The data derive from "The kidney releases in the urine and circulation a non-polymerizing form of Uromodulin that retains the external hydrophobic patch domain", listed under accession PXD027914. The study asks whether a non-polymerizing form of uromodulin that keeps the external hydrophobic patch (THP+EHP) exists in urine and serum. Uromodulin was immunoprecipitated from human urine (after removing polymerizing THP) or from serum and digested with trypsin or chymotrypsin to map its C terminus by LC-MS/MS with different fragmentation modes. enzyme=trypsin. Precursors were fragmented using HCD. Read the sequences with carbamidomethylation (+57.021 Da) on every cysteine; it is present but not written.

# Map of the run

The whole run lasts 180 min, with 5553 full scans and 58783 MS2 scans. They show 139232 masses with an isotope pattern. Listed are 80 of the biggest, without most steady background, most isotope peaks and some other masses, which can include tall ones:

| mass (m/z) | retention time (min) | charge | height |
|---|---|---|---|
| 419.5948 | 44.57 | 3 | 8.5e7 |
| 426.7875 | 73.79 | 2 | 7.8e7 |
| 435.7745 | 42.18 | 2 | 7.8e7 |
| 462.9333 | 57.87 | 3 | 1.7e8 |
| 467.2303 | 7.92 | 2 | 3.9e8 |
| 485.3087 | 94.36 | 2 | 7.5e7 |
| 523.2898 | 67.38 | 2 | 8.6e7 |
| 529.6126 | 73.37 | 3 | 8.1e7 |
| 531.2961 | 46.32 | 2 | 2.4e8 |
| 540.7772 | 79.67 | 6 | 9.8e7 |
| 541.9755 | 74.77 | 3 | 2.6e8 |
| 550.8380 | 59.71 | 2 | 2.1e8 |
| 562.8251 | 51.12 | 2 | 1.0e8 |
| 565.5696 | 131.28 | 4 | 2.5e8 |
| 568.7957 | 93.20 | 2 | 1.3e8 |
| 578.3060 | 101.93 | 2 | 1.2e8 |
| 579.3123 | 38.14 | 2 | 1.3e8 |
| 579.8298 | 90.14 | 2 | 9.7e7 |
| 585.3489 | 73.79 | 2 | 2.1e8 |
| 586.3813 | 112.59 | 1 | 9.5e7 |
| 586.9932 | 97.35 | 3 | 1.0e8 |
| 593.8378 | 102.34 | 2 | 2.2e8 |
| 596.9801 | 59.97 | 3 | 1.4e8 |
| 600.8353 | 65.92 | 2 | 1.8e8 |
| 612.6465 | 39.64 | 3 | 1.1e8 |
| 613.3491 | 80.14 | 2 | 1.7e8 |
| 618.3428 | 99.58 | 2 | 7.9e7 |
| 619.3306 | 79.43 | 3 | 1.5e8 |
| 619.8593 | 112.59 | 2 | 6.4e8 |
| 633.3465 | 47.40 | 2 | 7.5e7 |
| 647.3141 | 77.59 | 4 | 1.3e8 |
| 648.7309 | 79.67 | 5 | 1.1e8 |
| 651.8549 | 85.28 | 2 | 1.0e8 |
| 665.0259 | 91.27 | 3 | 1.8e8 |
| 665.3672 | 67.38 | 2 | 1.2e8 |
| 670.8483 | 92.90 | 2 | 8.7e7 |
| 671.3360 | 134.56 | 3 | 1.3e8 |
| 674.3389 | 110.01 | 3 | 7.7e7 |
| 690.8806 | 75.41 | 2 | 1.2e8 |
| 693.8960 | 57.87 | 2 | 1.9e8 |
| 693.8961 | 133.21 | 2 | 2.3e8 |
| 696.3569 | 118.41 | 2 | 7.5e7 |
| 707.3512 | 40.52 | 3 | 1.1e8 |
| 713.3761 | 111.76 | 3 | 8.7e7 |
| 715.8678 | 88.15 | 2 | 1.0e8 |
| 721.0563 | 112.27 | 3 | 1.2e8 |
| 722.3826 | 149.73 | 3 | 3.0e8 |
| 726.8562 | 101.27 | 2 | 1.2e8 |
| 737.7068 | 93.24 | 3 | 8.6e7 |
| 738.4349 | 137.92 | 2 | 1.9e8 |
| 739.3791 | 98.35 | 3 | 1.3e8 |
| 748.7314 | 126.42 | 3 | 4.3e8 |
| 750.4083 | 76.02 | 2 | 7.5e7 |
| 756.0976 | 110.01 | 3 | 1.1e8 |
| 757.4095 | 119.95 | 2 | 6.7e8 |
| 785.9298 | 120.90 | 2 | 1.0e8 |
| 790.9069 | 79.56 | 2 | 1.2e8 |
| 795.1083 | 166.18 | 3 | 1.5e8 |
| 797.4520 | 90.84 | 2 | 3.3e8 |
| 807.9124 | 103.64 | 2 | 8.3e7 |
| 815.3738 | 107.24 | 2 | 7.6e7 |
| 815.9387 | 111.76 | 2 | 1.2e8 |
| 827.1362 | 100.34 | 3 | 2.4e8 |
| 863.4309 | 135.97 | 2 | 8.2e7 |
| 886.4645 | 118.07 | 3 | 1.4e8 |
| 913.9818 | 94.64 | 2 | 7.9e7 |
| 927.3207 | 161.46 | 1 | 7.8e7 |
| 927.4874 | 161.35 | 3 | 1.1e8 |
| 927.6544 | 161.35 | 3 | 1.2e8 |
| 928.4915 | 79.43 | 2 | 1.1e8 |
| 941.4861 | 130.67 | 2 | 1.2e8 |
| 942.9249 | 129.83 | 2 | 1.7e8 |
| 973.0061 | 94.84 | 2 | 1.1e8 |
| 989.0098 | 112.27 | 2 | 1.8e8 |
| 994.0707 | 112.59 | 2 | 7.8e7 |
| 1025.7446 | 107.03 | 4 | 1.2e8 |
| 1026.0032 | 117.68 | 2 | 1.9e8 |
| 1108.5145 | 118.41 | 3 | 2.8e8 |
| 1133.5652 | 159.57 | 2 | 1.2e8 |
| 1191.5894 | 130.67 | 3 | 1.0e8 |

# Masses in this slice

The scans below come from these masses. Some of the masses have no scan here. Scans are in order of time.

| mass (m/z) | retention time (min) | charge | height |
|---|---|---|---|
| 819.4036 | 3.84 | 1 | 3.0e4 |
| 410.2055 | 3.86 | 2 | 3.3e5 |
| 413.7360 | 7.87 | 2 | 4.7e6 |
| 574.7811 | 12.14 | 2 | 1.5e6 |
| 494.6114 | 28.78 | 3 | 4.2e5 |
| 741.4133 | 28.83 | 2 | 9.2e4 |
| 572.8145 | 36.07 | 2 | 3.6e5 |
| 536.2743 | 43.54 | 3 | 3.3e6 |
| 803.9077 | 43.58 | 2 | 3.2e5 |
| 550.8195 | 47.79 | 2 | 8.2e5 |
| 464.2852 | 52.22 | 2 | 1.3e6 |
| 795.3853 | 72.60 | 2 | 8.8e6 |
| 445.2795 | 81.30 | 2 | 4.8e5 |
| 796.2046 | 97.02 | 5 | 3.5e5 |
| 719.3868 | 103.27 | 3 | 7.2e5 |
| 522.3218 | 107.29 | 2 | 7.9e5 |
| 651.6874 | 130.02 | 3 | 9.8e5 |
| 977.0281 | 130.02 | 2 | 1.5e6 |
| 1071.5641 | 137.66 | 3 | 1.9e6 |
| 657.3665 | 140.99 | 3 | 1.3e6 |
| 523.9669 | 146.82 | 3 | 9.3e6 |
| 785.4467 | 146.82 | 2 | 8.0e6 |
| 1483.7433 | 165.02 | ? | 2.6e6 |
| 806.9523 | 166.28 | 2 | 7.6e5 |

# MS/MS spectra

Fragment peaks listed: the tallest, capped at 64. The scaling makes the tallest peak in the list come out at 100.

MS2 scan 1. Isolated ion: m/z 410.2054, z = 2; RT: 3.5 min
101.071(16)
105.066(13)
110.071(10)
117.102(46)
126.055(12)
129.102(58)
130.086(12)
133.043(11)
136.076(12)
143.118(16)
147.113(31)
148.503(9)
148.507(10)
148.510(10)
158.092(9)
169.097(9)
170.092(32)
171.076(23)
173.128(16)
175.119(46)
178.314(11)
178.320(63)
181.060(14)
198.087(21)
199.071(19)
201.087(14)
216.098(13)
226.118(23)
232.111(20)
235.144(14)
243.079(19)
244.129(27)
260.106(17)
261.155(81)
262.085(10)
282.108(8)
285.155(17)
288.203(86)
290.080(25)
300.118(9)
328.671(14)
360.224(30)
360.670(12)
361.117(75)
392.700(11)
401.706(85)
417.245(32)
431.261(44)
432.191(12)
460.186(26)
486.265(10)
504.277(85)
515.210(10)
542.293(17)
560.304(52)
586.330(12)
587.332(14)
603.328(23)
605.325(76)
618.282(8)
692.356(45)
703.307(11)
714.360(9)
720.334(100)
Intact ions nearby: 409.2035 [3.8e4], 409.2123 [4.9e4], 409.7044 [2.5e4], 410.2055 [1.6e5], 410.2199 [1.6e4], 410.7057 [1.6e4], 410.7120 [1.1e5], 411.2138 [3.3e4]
Match: VCEAVNK (prob. 99%)
Peak identities: 147.11 y1, 261.16 y2, 360.22 y3, 431.26 y4, 560.30 y5, 720.33 y6, 360.67 y6²⁺, 260.11 b2, 460.19 b4, 129.10 y1-H2O, 130.09 y1-NH3, 244.13 y2-NH3, 542.29 y5-H2O, 703.31 y6-NH3, 232.11 a2, 432.19 a4, 285.16 internal AVN, 361.12 internal CEA, 133.04 imm(C(cam))

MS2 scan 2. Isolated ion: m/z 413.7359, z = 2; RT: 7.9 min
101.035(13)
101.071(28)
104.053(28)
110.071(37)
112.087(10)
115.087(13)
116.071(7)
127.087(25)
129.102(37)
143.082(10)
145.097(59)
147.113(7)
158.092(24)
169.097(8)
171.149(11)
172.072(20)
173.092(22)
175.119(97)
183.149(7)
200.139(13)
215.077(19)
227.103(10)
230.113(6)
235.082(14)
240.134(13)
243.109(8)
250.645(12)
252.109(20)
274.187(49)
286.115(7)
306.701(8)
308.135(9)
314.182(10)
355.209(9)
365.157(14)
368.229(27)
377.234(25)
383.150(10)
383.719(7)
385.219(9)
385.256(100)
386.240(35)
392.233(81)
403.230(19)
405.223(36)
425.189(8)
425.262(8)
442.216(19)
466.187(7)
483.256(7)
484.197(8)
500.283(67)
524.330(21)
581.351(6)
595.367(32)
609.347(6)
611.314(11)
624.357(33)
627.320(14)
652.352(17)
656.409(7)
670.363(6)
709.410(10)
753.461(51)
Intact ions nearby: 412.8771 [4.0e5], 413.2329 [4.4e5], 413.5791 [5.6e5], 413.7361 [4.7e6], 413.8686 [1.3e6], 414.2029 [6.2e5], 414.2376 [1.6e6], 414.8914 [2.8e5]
Match: [Carbamyl]-GNARPIR (prob. 90%)
Peak identities: 175.12 y1, 385.26 y3, 306.70 y5²⁺, 101.04 b1, 215.08 b2, 286.12 b3, 442.22 b4, 652.35 b6, 158.09 y1-NH3, 368.23 y3-NH3, 524.33 y4-NH3, 595.37 y5-NH3, 709.41 y6-NH3, 355.21 y6-NH3²⁺, 425.19 b4-NH3, 624.36 a6, 405.22 precursor-NH3²⁺, 112.09 imm(R-NH3)

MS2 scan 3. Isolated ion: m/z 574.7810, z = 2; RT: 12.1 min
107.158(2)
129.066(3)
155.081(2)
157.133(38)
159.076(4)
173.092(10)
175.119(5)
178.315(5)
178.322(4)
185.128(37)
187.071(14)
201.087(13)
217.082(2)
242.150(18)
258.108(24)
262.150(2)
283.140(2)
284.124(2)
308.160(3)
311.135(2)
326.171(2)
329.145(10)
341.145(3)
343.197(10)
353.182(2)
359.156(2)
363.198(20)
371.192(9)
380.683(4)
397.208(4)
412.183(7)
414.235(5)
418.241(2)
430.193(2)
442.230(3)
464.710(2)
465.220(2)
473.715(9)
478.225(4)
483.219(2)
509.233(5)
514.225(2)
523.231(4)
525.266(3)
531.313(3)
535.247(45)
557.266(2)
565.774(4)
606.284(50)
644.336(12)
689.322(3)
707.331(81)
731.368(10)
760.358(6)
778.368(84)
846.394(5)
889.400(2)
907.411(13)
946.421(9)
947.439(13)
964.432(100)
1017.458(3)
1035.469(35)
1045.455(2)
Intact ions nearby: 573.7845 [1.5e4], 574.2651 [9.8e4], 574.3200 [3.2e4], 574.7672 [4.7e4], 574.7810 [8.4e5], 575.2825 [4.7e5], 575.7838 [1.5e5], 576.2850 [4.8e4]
Match: LAGEATAGDTSR (prob. 99%)
Peak identities: 175.12 y1, 262.15 y2, 363.20 y3, 478.23 y4, 535.25 y5, 606.28 y6, 707.33 y7, 778.37 y8, 907.41 y9, 964.43 y10, 1035.47 y11, 185.13 b2, 242.15 b3, 371.19 b4, 442.23 b5, 689.32 y7-H2O, 760.36 y8-H2O, 380.68 y8-H2O²⁺, 889.40 y9-H2O, 946.42 y10-H2O, 473.72 y10-H2O²⁺, 1017.46 y11-H2O, 509.23 y11-H2O²⁺, 353.18 b4-H2O, 525.27 b6-H2O, 157.13 a2, 343.20 a4, 414.24 a5, 565.77 precursor-H2O²⁺, 129.07 internal AG, 155.08 internal AT-H2O, 159.08 internal GE-CO, 173.09 internal AT, 187.07 internal GE, 201.09 internal EA, 217.08 internal DT, 258.11 internal AGE, 329.15 internal AGEA, 359.16 internal GEAT

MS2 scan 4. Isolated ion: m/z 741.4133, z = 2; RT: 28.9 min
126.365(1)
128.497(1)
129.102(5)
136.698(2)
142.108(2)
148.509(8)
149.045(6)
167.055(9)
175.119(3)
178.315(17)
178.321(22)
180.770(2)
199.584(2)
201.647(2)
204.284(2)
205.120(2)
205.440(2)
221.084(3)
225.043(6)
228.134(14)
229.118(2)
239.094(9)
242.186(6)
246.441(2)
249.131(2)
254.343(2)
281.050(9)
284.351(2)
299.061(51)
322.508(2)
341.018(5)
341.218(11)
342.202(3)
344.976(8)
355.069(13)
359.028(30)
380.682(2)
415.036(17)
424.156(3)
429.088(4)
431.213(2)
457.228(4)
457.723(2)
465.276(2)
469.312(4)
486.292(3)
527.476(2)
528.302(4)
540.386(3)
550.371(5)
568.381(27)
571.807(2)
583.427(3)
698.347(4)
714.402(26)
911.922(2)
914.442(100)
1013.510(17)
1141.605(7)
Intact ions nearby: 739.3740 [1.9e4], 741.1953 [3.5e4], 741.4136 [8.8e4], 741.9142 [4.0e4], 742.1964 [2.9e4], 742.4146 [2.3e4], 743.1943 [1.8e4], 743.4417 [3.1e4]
Match: INLKVPAGSQNGQR (prob. 90%)
Peak identities: 175.12 y1, 914.44 y9, 457.72 y9²⁺, 1013.51 y10, 1141.61 y11, 228.13 b2, 341.22 b3, 469.31 b4, 568.38 b5, 550.37 b5-H2O, 540.39 a5

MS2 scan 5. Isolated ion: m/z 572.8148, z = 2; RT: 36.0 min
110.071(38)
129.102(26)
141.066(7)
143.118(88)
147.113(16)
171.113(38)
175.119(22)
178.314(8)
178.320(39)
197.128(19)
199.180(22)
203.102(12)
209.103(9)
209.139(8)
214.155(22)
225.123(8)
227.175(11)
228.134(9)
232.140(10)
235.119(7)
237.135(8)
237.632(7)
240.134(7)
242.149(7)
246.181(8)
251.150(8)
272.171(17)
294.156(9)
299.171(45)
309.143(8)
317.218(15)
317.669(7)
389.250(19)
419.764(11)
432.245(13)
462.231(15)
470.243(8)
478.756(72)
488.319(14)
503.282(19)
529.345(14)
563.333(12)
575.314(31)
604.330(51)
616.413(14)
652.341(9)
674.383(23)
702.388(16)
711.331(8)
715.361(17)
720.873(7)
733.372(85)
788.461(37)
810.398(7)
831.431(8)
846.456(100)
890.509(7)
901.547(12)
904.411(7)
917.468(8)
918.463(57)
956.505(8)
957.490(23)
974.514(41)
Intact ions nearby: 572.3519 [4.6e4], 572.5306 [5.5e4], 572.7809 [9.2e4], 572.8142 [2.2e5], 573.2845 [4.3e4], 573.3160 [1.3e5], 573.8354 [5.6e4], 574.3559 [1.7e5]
Match: AVQIETADAVK (prob. 99%)
Peak identities: 147.11 y1, 246.18 y2, 317.22 y3, 432.25 y4, 503.28 y5, 604.33 y6, 733.37 y7, 846.46 y8, 974.51 y9, 171.11 b2, 299.17 b3, 129.10 y1-H2O, 294.16 y6-NH3²⁺, 715.36 y7-H2O, 956.51 y9-H2O, 957.49 y9-NH3, 478.76 y9-H2O²⁺, 810.40 b8-H2O, 143.12 a2, 214.16 internal QI-CO, 228.13 internal VQ, 242.15 internal QI

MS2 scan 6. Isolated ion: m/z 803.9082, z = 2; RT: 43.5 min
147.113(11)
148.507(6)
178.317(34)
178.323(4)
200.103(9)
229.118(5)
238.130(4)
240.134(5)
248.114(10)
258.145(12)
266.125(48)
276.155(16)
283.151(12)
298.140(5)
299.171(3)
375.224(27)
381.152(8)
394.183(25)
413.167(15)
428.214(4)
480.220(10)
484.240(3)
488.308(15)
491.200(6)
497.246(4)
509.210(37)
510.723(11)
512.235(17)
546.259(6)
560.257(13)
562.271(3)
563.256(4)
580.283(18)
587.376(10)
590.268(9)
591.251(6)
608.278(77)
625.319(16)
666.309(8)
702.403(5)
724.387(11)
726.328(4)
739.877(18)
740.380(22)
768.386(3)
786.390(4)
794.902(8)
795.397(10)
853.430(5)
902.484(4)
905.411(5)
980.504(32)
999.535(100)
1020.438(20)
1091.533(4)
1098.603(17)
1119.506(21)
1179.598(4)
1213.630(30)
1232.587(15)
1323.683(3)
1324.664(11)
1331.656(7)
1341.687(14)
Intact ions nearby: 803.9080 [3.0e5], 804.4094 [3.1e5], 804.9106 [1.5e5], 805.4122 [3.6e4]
Match: AGHQDVPAEDVIVEK (prob. 99%)
Peak identities: 147.11 y1, 276.16 y2, 375.22 y3, 488.31 y4, 587.38 y5, 702.40 y6, 902.48 y8, 999.54 y9, 1098.60 y10, 1213.63 y11, 1341.69 y12, 739.88 y13²⁺, 768.39 y14²⁺, 266.13 b3, 394.18 b4, 509.21 b5, 608.28 b6, 905.41 b9, 1020.44 b10, 510.72 b10²⁺, 1119.51 b11, 560.26 b11²⁺, 1232.59 b12, 1331.66 b13, 258.15 y2-H2O, 1323.68 y12-H2O, 1324.66 y12-NH3, 248.11 b3-H2O, 491.20 b5-H2O, 590.27 b6-H2O, 591.25 b6-NH3, 238.13 a3, 580.28 a6, 794.90 precursor-H2O²⁺, 795.40 precursor-NH3²⁺, 229.12 internal VE, 298.14 internal PAE, 381.15 internal HQD, 413.17 internal PAED, 480.22 internal HQDV, 512.24 internal PAEDV, 625.32 internal PAEDVI, 740.38 y13²⁺ 13C

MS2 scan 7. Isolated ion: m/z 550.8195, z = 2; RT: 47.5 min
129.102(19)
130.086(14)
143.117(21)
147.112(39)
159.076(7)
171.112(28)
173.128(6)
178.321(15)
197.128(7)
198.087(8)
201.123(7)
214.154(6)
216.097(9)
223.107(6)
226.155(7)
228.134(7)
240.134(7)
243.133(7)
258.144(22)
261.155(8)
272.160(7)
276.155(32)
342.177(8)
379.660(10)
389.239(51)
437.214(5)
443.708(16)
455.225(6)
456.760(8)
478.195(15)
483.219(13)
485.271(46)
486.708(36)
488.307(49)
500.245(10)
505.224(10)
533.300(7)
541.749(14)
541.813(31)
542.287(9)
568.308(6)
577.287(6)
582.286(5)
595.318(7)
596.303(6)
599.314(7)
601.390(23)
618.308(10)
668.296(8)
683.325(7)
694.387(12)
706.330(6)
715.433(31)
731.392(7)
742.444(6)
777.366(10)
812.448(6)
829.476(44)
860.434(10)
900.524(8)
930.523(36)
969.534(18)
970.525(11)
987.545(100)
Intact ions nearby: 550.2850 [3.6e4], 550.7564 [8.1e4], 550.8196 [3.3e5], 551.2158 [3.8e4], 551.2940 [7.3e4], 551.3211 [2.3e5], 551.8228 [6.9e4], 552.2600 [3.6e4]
Match: LGTNNIVLEK (prob. 99%)
Peak identities: 147.11 y1, 276.16 y2, 389.24 y3, 488.31 y4, 601.39 y5, 715.43 y6, 829.48 y7, 930.52 y8, 987.55 y9, 171.11 b2, 272.16 b3, 500.25 b5, 129.10 y1-H2O, 130.09 y1-NH3, 258.14 y2-H2O, 812.45 y7-NH3, 456.76 y8-H2O²⁺, 969.53 y9-H2O, 970.53 y9-NH3, 485.27 y9-H2O²⁺, 483.22 b5-NH3, 595.32 b6-H2O, 596.30 b6-NH3, 694.39 b7-H2O, 143.12 a2, 541.81 precursor-H2O²⁺, 159.08 internal GT, 198.09 internal TN-H2O, 216.10 internal TN, 228.13 internal NI, 243.13 internal LE, 342.18 internal NNI
Apparently also in the isolation window: QIELIEDGGK [z=2] - 261.16 y3, 505.22 y5, 618.31 y6, 731.39 y7, 860.43 y8

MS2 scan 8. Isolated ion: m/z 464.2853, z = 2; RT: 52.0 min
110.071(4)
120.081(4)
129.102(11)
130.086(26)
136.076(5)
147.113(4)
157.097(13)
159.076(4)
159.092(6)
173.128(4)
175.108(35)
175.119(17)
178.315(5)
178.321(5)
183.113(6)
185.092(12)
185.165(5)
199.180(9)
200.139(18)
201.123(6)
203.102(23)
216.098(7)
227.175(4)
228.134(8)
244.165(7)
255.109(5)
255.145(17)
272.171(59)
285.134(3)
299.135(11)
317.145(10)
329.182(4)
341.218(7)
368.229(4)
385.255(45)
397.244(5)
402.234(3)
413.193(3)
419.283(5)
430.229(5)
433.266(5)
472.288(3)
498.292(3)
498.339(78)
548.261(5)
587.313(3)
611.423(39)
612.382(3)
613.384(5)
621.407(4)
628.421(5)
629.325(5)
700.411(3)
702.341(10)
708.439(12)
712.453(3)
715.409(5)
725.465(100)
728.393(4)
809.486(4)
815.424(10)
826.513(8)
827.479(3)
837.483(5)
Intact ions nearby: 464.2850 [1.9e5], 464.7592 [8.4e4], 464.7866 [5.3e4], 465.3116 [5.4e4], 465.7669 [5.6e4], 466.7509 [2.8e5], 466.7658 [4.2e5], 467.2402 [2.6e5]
Match: TTNLLLPR (prob. 99%)
Peak identities: 175.12 y1, 272.17 y2, 385.26 y3, 498.34 y4, 611.42 y5, 725.47 y6, 826.51 y7, 203.10 b2, 317.15 b3, 430.23 b4, 255.15 y2-NH3, 368.23 y3-NH3, 708.44 y6-NH3, 809.49 y7-NH3, 185.09 b2-H2O, 299.14 b3-H2O, 175.11 a2, 402.23 a4, 199.18 internal LL-CO, 200.14 internal NL-CO, 216.10 internal TN, 227.18 internal LL, 228.13 internal NL, 329.18 internal TNL, 341.22 internal NLL

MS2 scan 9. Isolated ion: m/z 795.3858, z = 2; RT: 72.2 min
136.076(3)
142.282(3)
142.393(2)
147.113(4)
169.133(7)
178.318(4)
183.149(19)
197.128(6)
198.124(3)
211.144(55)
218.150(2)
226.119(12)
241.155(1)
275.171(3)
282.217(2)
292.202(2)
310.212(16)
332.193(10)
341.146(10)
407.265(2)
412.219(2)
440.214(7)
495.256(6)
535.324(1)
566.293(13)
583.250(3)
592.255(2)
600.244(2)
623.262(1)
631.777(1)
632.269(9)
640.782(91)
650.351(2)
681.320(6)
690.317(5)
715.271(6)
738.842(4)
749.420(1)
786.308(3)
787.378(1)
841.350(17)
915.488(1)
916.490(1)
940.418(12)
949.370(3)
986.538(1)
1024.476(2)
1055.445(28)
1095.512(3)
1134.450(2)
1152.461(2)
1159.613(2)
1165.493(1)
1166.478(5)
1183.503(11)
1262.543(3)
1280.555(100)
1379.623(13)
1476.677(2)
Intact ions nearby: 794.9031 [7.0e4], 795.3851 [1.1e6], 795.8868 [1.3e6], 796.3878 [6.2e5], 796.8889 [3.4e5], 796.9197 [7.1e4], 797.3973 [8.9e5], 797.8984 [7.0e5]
Match: LPVPQDVCDAYGGAK (prob. 99%)
Peak identities: 147.11 y1, 218.15 y2, 275.17 y3, 332.19 y4, 495.26 y5, 566.29 y6, 681.32 y7, 841.35 y8, 940.42 y9, 1055.45 y10, 1183.50 y11, 592.26 y11²⁺, 1280.56 y12, 640.78 y12²⁺, 1379.62 y13, 690.32 y13²⁺, 1476.68 y14, 738.84 y14²⁺, 211.14 b2, 310.21 b3, 407.27 b4, 535.32 b5, 650.35 b6, 749.42 b7, 1024.48 b9, 1095.51 b10, 1165.49 y11-H2O, 1166.48 y11-NH3, 583.25 y11-H2O²⁺, 1262.54 y12-H2O, 631.78 y12-H2O²⁺, 632.27 y12-NH3²⁺, 292.20 b3-H2O, 183.15 a2, 282.22 a3, 169.13 internal PV-CO, 197.13 internal PV, 198.12 internal PQ-CO, 226.12 internal PQ, 341.15 internal PQD, 440.21 internal VPQD, 600.24 internal PQDVC, 715.27 internal PQDVCD, 136.08 imm(Y)

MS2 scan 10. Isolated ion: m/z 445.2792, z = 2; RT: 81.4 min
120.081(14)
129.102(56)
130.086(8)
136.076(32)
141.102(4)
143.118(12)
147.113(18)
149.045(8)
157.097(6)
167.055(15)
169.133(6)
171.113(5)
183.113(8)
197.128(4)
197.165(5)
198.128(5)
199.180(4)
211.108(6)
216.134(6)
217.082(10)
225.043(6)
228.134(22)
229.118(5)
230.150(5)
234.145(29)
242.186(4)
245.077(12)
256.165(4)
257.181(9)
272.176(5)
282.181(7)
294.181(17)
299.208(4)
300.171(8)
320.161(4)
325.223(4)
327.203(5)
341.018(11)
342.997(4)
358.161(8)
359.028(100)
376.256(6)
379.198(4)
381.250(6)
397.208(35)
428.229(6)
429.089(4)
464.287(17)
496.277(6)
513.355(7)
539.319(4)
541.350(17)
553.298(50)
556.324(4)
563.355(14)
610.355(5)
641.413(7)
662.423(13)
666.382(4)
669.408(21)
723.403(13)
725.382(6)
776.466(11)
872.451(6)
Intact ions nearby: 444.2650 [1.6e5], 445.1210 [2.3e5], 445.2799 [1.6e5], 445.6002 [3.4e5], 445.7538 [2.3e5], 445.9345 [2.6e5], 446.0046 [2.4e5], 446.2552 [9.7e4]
Match: LNVVGIFK (prob. 99%)
Peak identities: 147.11 y1, 294.18 y2, 464.29 y4, 563.36 y5, 282.18 y5²⁺, 662.42 y6, 776.47 y7, 228.13 b2, 327.20 b3, 129.10 y1-H2O, 130.09 y1-NH3, 211.11 b2-NH3, 299.21 a3, 256.17 internal VVG, 120.08 imm(F)
Apparently also in the isolation window: KIWLAGLGVYSK [z=3] - 234.15 y2, 242.19 b2, 397.21 y3, 496.28 y4, 541.35 b4, 553.30 y5, 666.38 y6, 669.41 b6, 723.40 y7

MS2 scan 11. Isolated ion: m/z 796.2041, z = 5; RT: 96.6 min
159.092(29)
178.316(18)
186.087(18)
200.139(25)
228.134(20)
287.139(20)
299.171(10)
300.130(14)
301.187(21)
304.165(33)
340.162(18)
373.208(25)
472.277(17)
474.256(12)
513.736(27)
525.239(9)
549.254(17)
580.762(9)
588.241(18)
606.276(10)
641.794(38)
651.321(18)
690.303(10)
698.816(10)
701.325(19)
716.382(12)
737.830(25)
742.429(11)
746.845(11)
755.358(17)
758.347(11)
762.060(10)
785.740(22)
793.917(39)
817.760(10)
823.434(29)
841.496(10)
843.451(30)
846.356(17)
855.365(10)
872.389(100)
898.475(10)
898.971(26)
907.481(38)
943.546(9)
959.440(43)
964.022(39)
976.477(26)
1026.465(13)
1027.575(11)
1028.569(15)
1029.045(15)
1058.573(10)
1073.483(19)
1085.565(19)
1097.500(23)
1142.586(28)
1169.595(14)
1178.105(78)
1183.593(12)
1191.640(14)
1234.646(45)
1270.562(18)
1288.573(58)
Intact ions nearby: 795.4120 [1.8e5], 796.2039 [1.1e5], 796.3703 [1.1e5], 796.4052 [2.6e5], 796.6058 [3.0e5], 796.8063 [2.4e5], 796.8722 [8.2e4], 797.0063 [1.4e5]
Match: SYEHALGNPGANANIIANNEIQVGEDKVDVKEITPEK (prob. 99%)
Peak identities: 373.21 y3, 474.26 y4, 716.38 y6, 943.55 y8, 472.28 y8²⁺, 1058.57 y9, 793.92 y14²⁺, 843.45 y15²⁺, 907.48 y16²⁺, 964.02 y17²⁺, 1085.57 y19²⁺, 1142.59 y20²⁺, 762.06 y20³⁺, 1178.11 y21²⁺, 785.74 y21³⁺, 1234.65 y22²⁺, 823.43 y22³⁺, 588.24 b5, 701.33 b6, 758.35 b7, 872.39 b8, 1026.47 b10, 513.74 b10²⁺, 1097.50 b11, 549.25 b11²⁺, 606.28 b12²⁺, 641.79 b13²⁺, 698.82 b14²⁺, 755.36 b15²⁺, 898.48 y16-H2O²⁺, 898.97 y16-NH3²⁺, 1169.60 y21-NH3²⁺, 855.37 b8-NH3, 690.30 b14-NH3²⁺, 746.85 b15-NH3²⁺, 186.09 internal AN, 200.14 internal NI-CO, 228.13 internal NI, 299.17 internal ANI, 300.13 internal NAN, 340.16 internal NPGA, 525.24 internal PGANAN

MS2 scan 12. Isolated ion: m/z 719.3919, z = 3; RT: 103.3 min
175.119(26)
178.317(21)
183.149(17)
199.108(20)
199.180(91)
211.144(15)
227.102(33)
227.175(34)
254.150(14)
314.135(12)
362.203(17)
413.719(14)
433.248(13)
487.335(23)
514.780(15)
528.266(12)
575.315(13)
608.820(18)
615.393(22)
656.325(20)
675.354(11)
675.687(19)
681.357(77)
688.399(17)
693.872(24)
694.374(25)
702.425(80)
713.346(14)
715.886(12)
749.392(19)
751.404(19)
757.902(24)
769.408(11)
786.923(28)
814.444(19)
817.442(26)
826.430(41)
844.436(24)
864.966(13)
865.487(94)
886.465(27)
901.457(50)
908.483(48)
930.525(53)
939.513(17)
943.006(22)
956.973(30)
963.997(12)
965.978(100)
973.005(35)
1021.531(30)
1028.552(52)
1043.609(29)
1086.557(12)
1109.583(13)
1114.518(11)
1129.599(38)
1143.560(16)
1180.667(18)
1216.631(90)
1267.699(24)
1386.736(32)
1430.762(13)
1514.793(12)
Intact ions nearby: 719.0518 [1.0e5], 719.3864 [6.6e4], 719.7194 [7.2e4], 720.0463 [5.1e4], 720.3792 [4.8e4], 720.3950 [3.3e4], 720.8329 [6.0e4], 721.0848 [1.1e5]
Match: ASLLDSEKLISGDKYTFIR (prob. 90%)
Peak identities: 175.12 y1, 1086.56 y9, 886.47 y15²⁺, 943.01 y16²⁺, 844.44 b8, 254.15 b3-H2O, 826.43 b8-H2O, 413.72 b8-H2O²⁺, 939.51 b9-H2O

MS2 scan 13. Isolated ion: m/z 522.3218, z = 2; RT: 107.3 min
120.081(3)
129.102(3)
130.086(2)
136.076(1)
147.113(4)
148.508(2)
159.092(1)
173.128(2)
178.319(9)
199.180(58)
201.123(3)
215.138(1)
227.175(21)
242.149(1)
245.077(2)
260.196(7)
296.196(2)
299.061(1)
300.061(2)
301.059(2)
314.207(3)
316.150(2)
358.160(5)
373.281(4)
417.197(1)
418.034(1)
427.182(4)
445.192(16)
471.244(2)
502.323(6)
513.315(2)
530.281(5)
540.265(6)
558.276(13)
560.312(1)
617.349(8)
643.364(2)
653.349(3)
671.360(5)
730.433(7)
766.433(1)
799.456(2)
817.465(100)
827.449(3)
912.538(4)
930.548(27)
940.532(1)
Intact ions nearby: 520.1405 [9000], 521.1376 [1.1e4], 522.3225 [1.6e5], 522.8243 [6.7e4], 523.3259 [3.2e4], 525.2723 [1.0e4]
Match: ILSLDEIIK (prob. 99%)
Peak identities: 147.11 y1, 260.20 y2, 373.28 y3, 502.32 y4, 617.35 y5, 730.43 y6, 817.47 y7, 930.55 y8, 227.18 b2, 314.21 b3, 671.36 b6, 129.10 y1-H2O, 130.09 y1-NH3, 799.46 y7-H2O, 912.54 y8-H2O, 296.20 b3-H2O, 653.35 b6-H2O, 766.43 b7-H2O, 199.18 a2, 643.36 a6, 513.32 precursor-H2O²⁺, 173.13 internal LS-CO, 201.12 internal LS, 245.08 internal DE, 316.15 internal SLD, 358.16 internal LDE, 445.19 internal SLDE, 471.24 internal LDEI

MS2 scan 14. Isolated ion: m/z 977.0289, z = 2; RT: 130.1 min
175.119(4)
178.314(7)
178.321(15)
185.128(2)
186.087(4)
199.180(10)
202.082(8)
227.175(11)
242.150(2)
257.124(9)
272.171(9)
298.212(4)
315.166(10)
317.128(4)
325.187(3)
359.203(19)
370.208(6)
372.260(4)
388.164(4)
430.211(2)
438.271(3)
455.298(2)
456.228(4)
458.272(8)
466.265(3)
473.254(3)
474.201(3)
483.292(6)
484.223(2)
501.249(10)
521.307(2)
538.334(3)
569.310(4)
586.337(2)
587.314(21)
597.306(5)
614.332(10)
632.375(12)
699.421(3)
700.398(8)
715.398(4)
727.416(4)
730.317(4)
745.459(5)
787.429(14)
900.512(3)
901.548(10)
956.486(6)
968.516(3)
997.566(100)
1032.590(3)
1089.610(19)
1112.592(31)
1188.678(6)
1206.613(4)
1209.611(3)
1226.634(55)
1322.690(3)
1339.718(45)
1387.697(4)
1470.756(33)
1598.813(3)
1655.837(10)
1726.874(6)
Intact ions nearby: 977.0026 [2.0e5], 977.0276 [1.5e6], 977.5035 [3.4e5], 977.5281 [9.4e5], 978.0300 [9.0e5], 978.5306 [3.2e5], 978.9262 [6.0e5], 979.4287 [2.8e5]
Match: LLAGQMLNDPLSIEVSPR (prob. 95%)
Peak identities: 175.12 y1, 272.17 y2, 359.20 y3, 458.27 y4, 587.31 y5, 700.40 y6, 787.43 y7, 900.51 y8, 997.57 y9, 1112.59 y10, 1226.63 y11, 1339.72 y12, 1470.76 y13, 1598.81 y14, 1655.84 y15, 1726.87 y16, 227.18 b2, 298.21 b3, 483.29 b5, 614.33 b6, 727.42 b7, 956.49 b9, 1209.61 y11-NH3, 1322.69 y12-NH3, 466.27 b5-NH3, 597.31 b6-NH3, 199.18 a2, 455.30 a5, 586.34 a6, 699.42 a7, 968.52 precursor-NH3²⁺, 185.13 internal LA, 186.09 internal GQ, 242.15 internal LAG, 257.12 internal AGQ, 317.13 internal GQM, 370.21 internal LAGQ, 388.16 internal AGQM, 430.21 internal GQML, 474.20 internal MLND

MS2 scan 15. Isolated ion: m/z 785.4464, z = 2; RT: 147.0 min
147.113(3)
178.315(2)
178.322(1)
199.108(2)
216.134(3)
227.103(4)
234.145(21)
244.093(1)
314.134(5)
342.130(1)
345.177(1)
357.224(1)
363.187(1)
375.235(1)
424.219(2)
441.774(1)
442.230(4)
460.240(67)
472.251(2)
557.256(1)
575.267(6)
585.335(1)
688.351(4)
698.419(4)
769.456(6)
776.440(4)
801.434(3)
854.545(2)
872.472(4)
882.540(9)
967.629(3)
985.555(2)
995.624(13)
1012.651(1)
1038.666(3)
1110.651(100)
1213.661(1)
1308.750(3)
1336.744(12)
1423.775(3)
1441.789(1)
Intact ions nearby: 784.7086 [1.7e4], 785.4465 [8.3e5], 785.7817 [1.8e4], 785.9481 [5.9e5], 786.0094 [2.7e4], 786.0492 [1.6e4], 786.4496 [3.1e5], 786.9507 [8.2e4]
Match: SLRDIIALLDPESK (prob. 99%)
Peak identities: 147.11 y1, 234.15 y2, 363.19 y3, 460.24 y4, 575.27 y5, 688.35 y6, 801.43 y7, 872.47 y8, 985.56 y9, 1213.66 y11, 357.22 b3, 472.25 b4, 585.34 b5, 698.42 b6, 769.46 b7, 882.54 b8, 441.77 b8²⁺, 995.62 b9, 1110.65 b10, 1336.74 b12, 1423.78 b13, 216.13 y2-H2O, 345.18 y3-H2O, 442.23 y4-H2O, 557.26 y5-H2O, 854.55 a8, 967.63 a9, 1308.75 a12, 776.44 precursor-H2O²⁺, 199.11 internal PE-CO, 227.10 internal PE, 314.13 internal PES, 342.13 internal DPE

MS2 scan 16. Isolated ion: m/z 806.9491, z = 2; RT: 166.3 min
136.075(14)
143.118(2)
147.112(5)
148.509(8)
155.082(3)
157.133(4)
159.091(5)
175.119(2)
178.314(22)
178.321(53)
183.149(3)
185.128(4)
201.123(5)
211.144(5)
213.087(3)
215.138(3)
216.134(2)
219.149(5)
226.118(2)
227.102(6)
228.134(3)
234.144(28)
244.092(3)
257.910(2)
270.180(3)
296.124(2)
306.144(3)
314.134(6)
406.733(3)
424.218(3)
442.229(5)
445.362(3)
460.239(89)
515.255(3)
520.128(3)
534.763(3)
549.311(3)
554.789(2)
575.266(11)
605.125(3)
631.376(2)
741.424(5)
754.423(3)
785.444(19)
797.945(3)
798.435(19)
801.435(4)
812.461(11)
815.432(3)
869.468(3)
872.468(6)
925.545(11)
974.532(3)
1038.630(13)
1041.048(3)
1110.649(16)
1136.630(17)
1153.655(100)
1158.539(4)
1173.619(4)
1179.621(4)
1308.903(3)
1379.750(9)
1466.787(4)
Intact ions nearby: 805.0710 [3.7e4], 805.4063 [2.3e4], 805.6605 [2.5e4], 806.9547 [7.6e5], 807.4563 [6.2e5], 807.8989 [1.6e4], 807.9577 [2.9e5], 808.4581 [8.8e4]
Match: [Carbamyl]-SLRDIIALLDPESK (prob. 50%)
Peak identities: 147.11 y1, 234.14 y2, 460.24 y4, 575.27 y5, 801.44 y7, 872.47 y8, 515.26 b4, 741.42 b6, 812.46 b7, 406.73 b7²⁺, 925.55 b8, 1038.63 b9, 1153.66 b10, 1379.75 b12, 1466.79 b13, 442.23 y4-H2O, 226.12 b2-H2O, 1136.63 b10-NH3, 216.13 a2, 797.95 precursor-H2O²⁺, 798.44 precursor-NH3²⁺, 157.13 internal IA-CO, 185.13 internal IA, 213.09 internal DP, 227.10 internal PE, 296.12 internal PES-H2O, 314.13 internal PES

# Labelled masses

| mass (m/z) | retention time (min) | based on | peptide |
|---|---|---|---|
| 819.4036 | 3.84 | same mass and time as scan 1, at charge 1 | VCEAVNK |
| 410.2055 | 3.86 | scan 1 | VCEAVNK |
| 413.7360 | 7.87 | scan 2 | [Carbamyl]-GNARPIR |
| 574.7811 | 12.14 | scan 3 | LAGEATAGDTSR |
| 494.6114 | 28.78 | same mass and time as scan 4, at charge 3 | INLKVPAGSQNGQR |
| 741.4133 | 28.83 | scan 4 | INLKVPAGSQNGQR |
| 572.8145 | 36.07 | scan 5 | AVQIETADAVK |
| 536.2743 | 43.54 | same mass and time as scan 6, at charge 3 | AGHQDVPAEDVIVEK |
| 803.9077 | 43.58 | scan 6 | AGHQDVPAEDVIVEK |
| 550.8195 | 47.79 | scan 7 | LGTNNIVLEK |
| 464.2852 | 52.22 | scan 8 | TTNLLLPR |
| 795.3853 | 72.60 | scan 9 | LPVPQDVCDAYGGAK |
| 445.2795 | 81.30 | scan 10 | LNVVGIFK |
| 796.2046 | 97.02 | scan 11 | SYEHALGNPGANANIIANNEIQVGEDKVDVKEITPEK |
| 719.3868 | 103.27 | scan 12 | ASLLDSEKLISGDKYTFIR |
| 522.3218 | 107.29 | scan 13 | ILSLDEIIK |
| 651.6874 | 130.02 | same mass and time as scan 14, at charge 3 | LLAGQMLNDPLSIEVSPR |
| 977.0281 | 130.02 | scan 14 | LLAGQMLNDPLSIEVSPR |
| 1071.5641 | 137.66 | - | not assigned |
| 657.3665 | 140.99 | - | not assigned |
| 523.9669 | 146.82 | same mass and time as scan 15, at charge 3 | SLRDIIALLDPESK |
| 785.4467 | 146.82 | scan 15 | SLRDIIALLDPESK |
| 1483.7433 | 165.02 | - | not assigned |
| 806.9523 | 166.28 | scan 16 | [Carbamyl]-SLRDIIALLDPESK (only a guess) |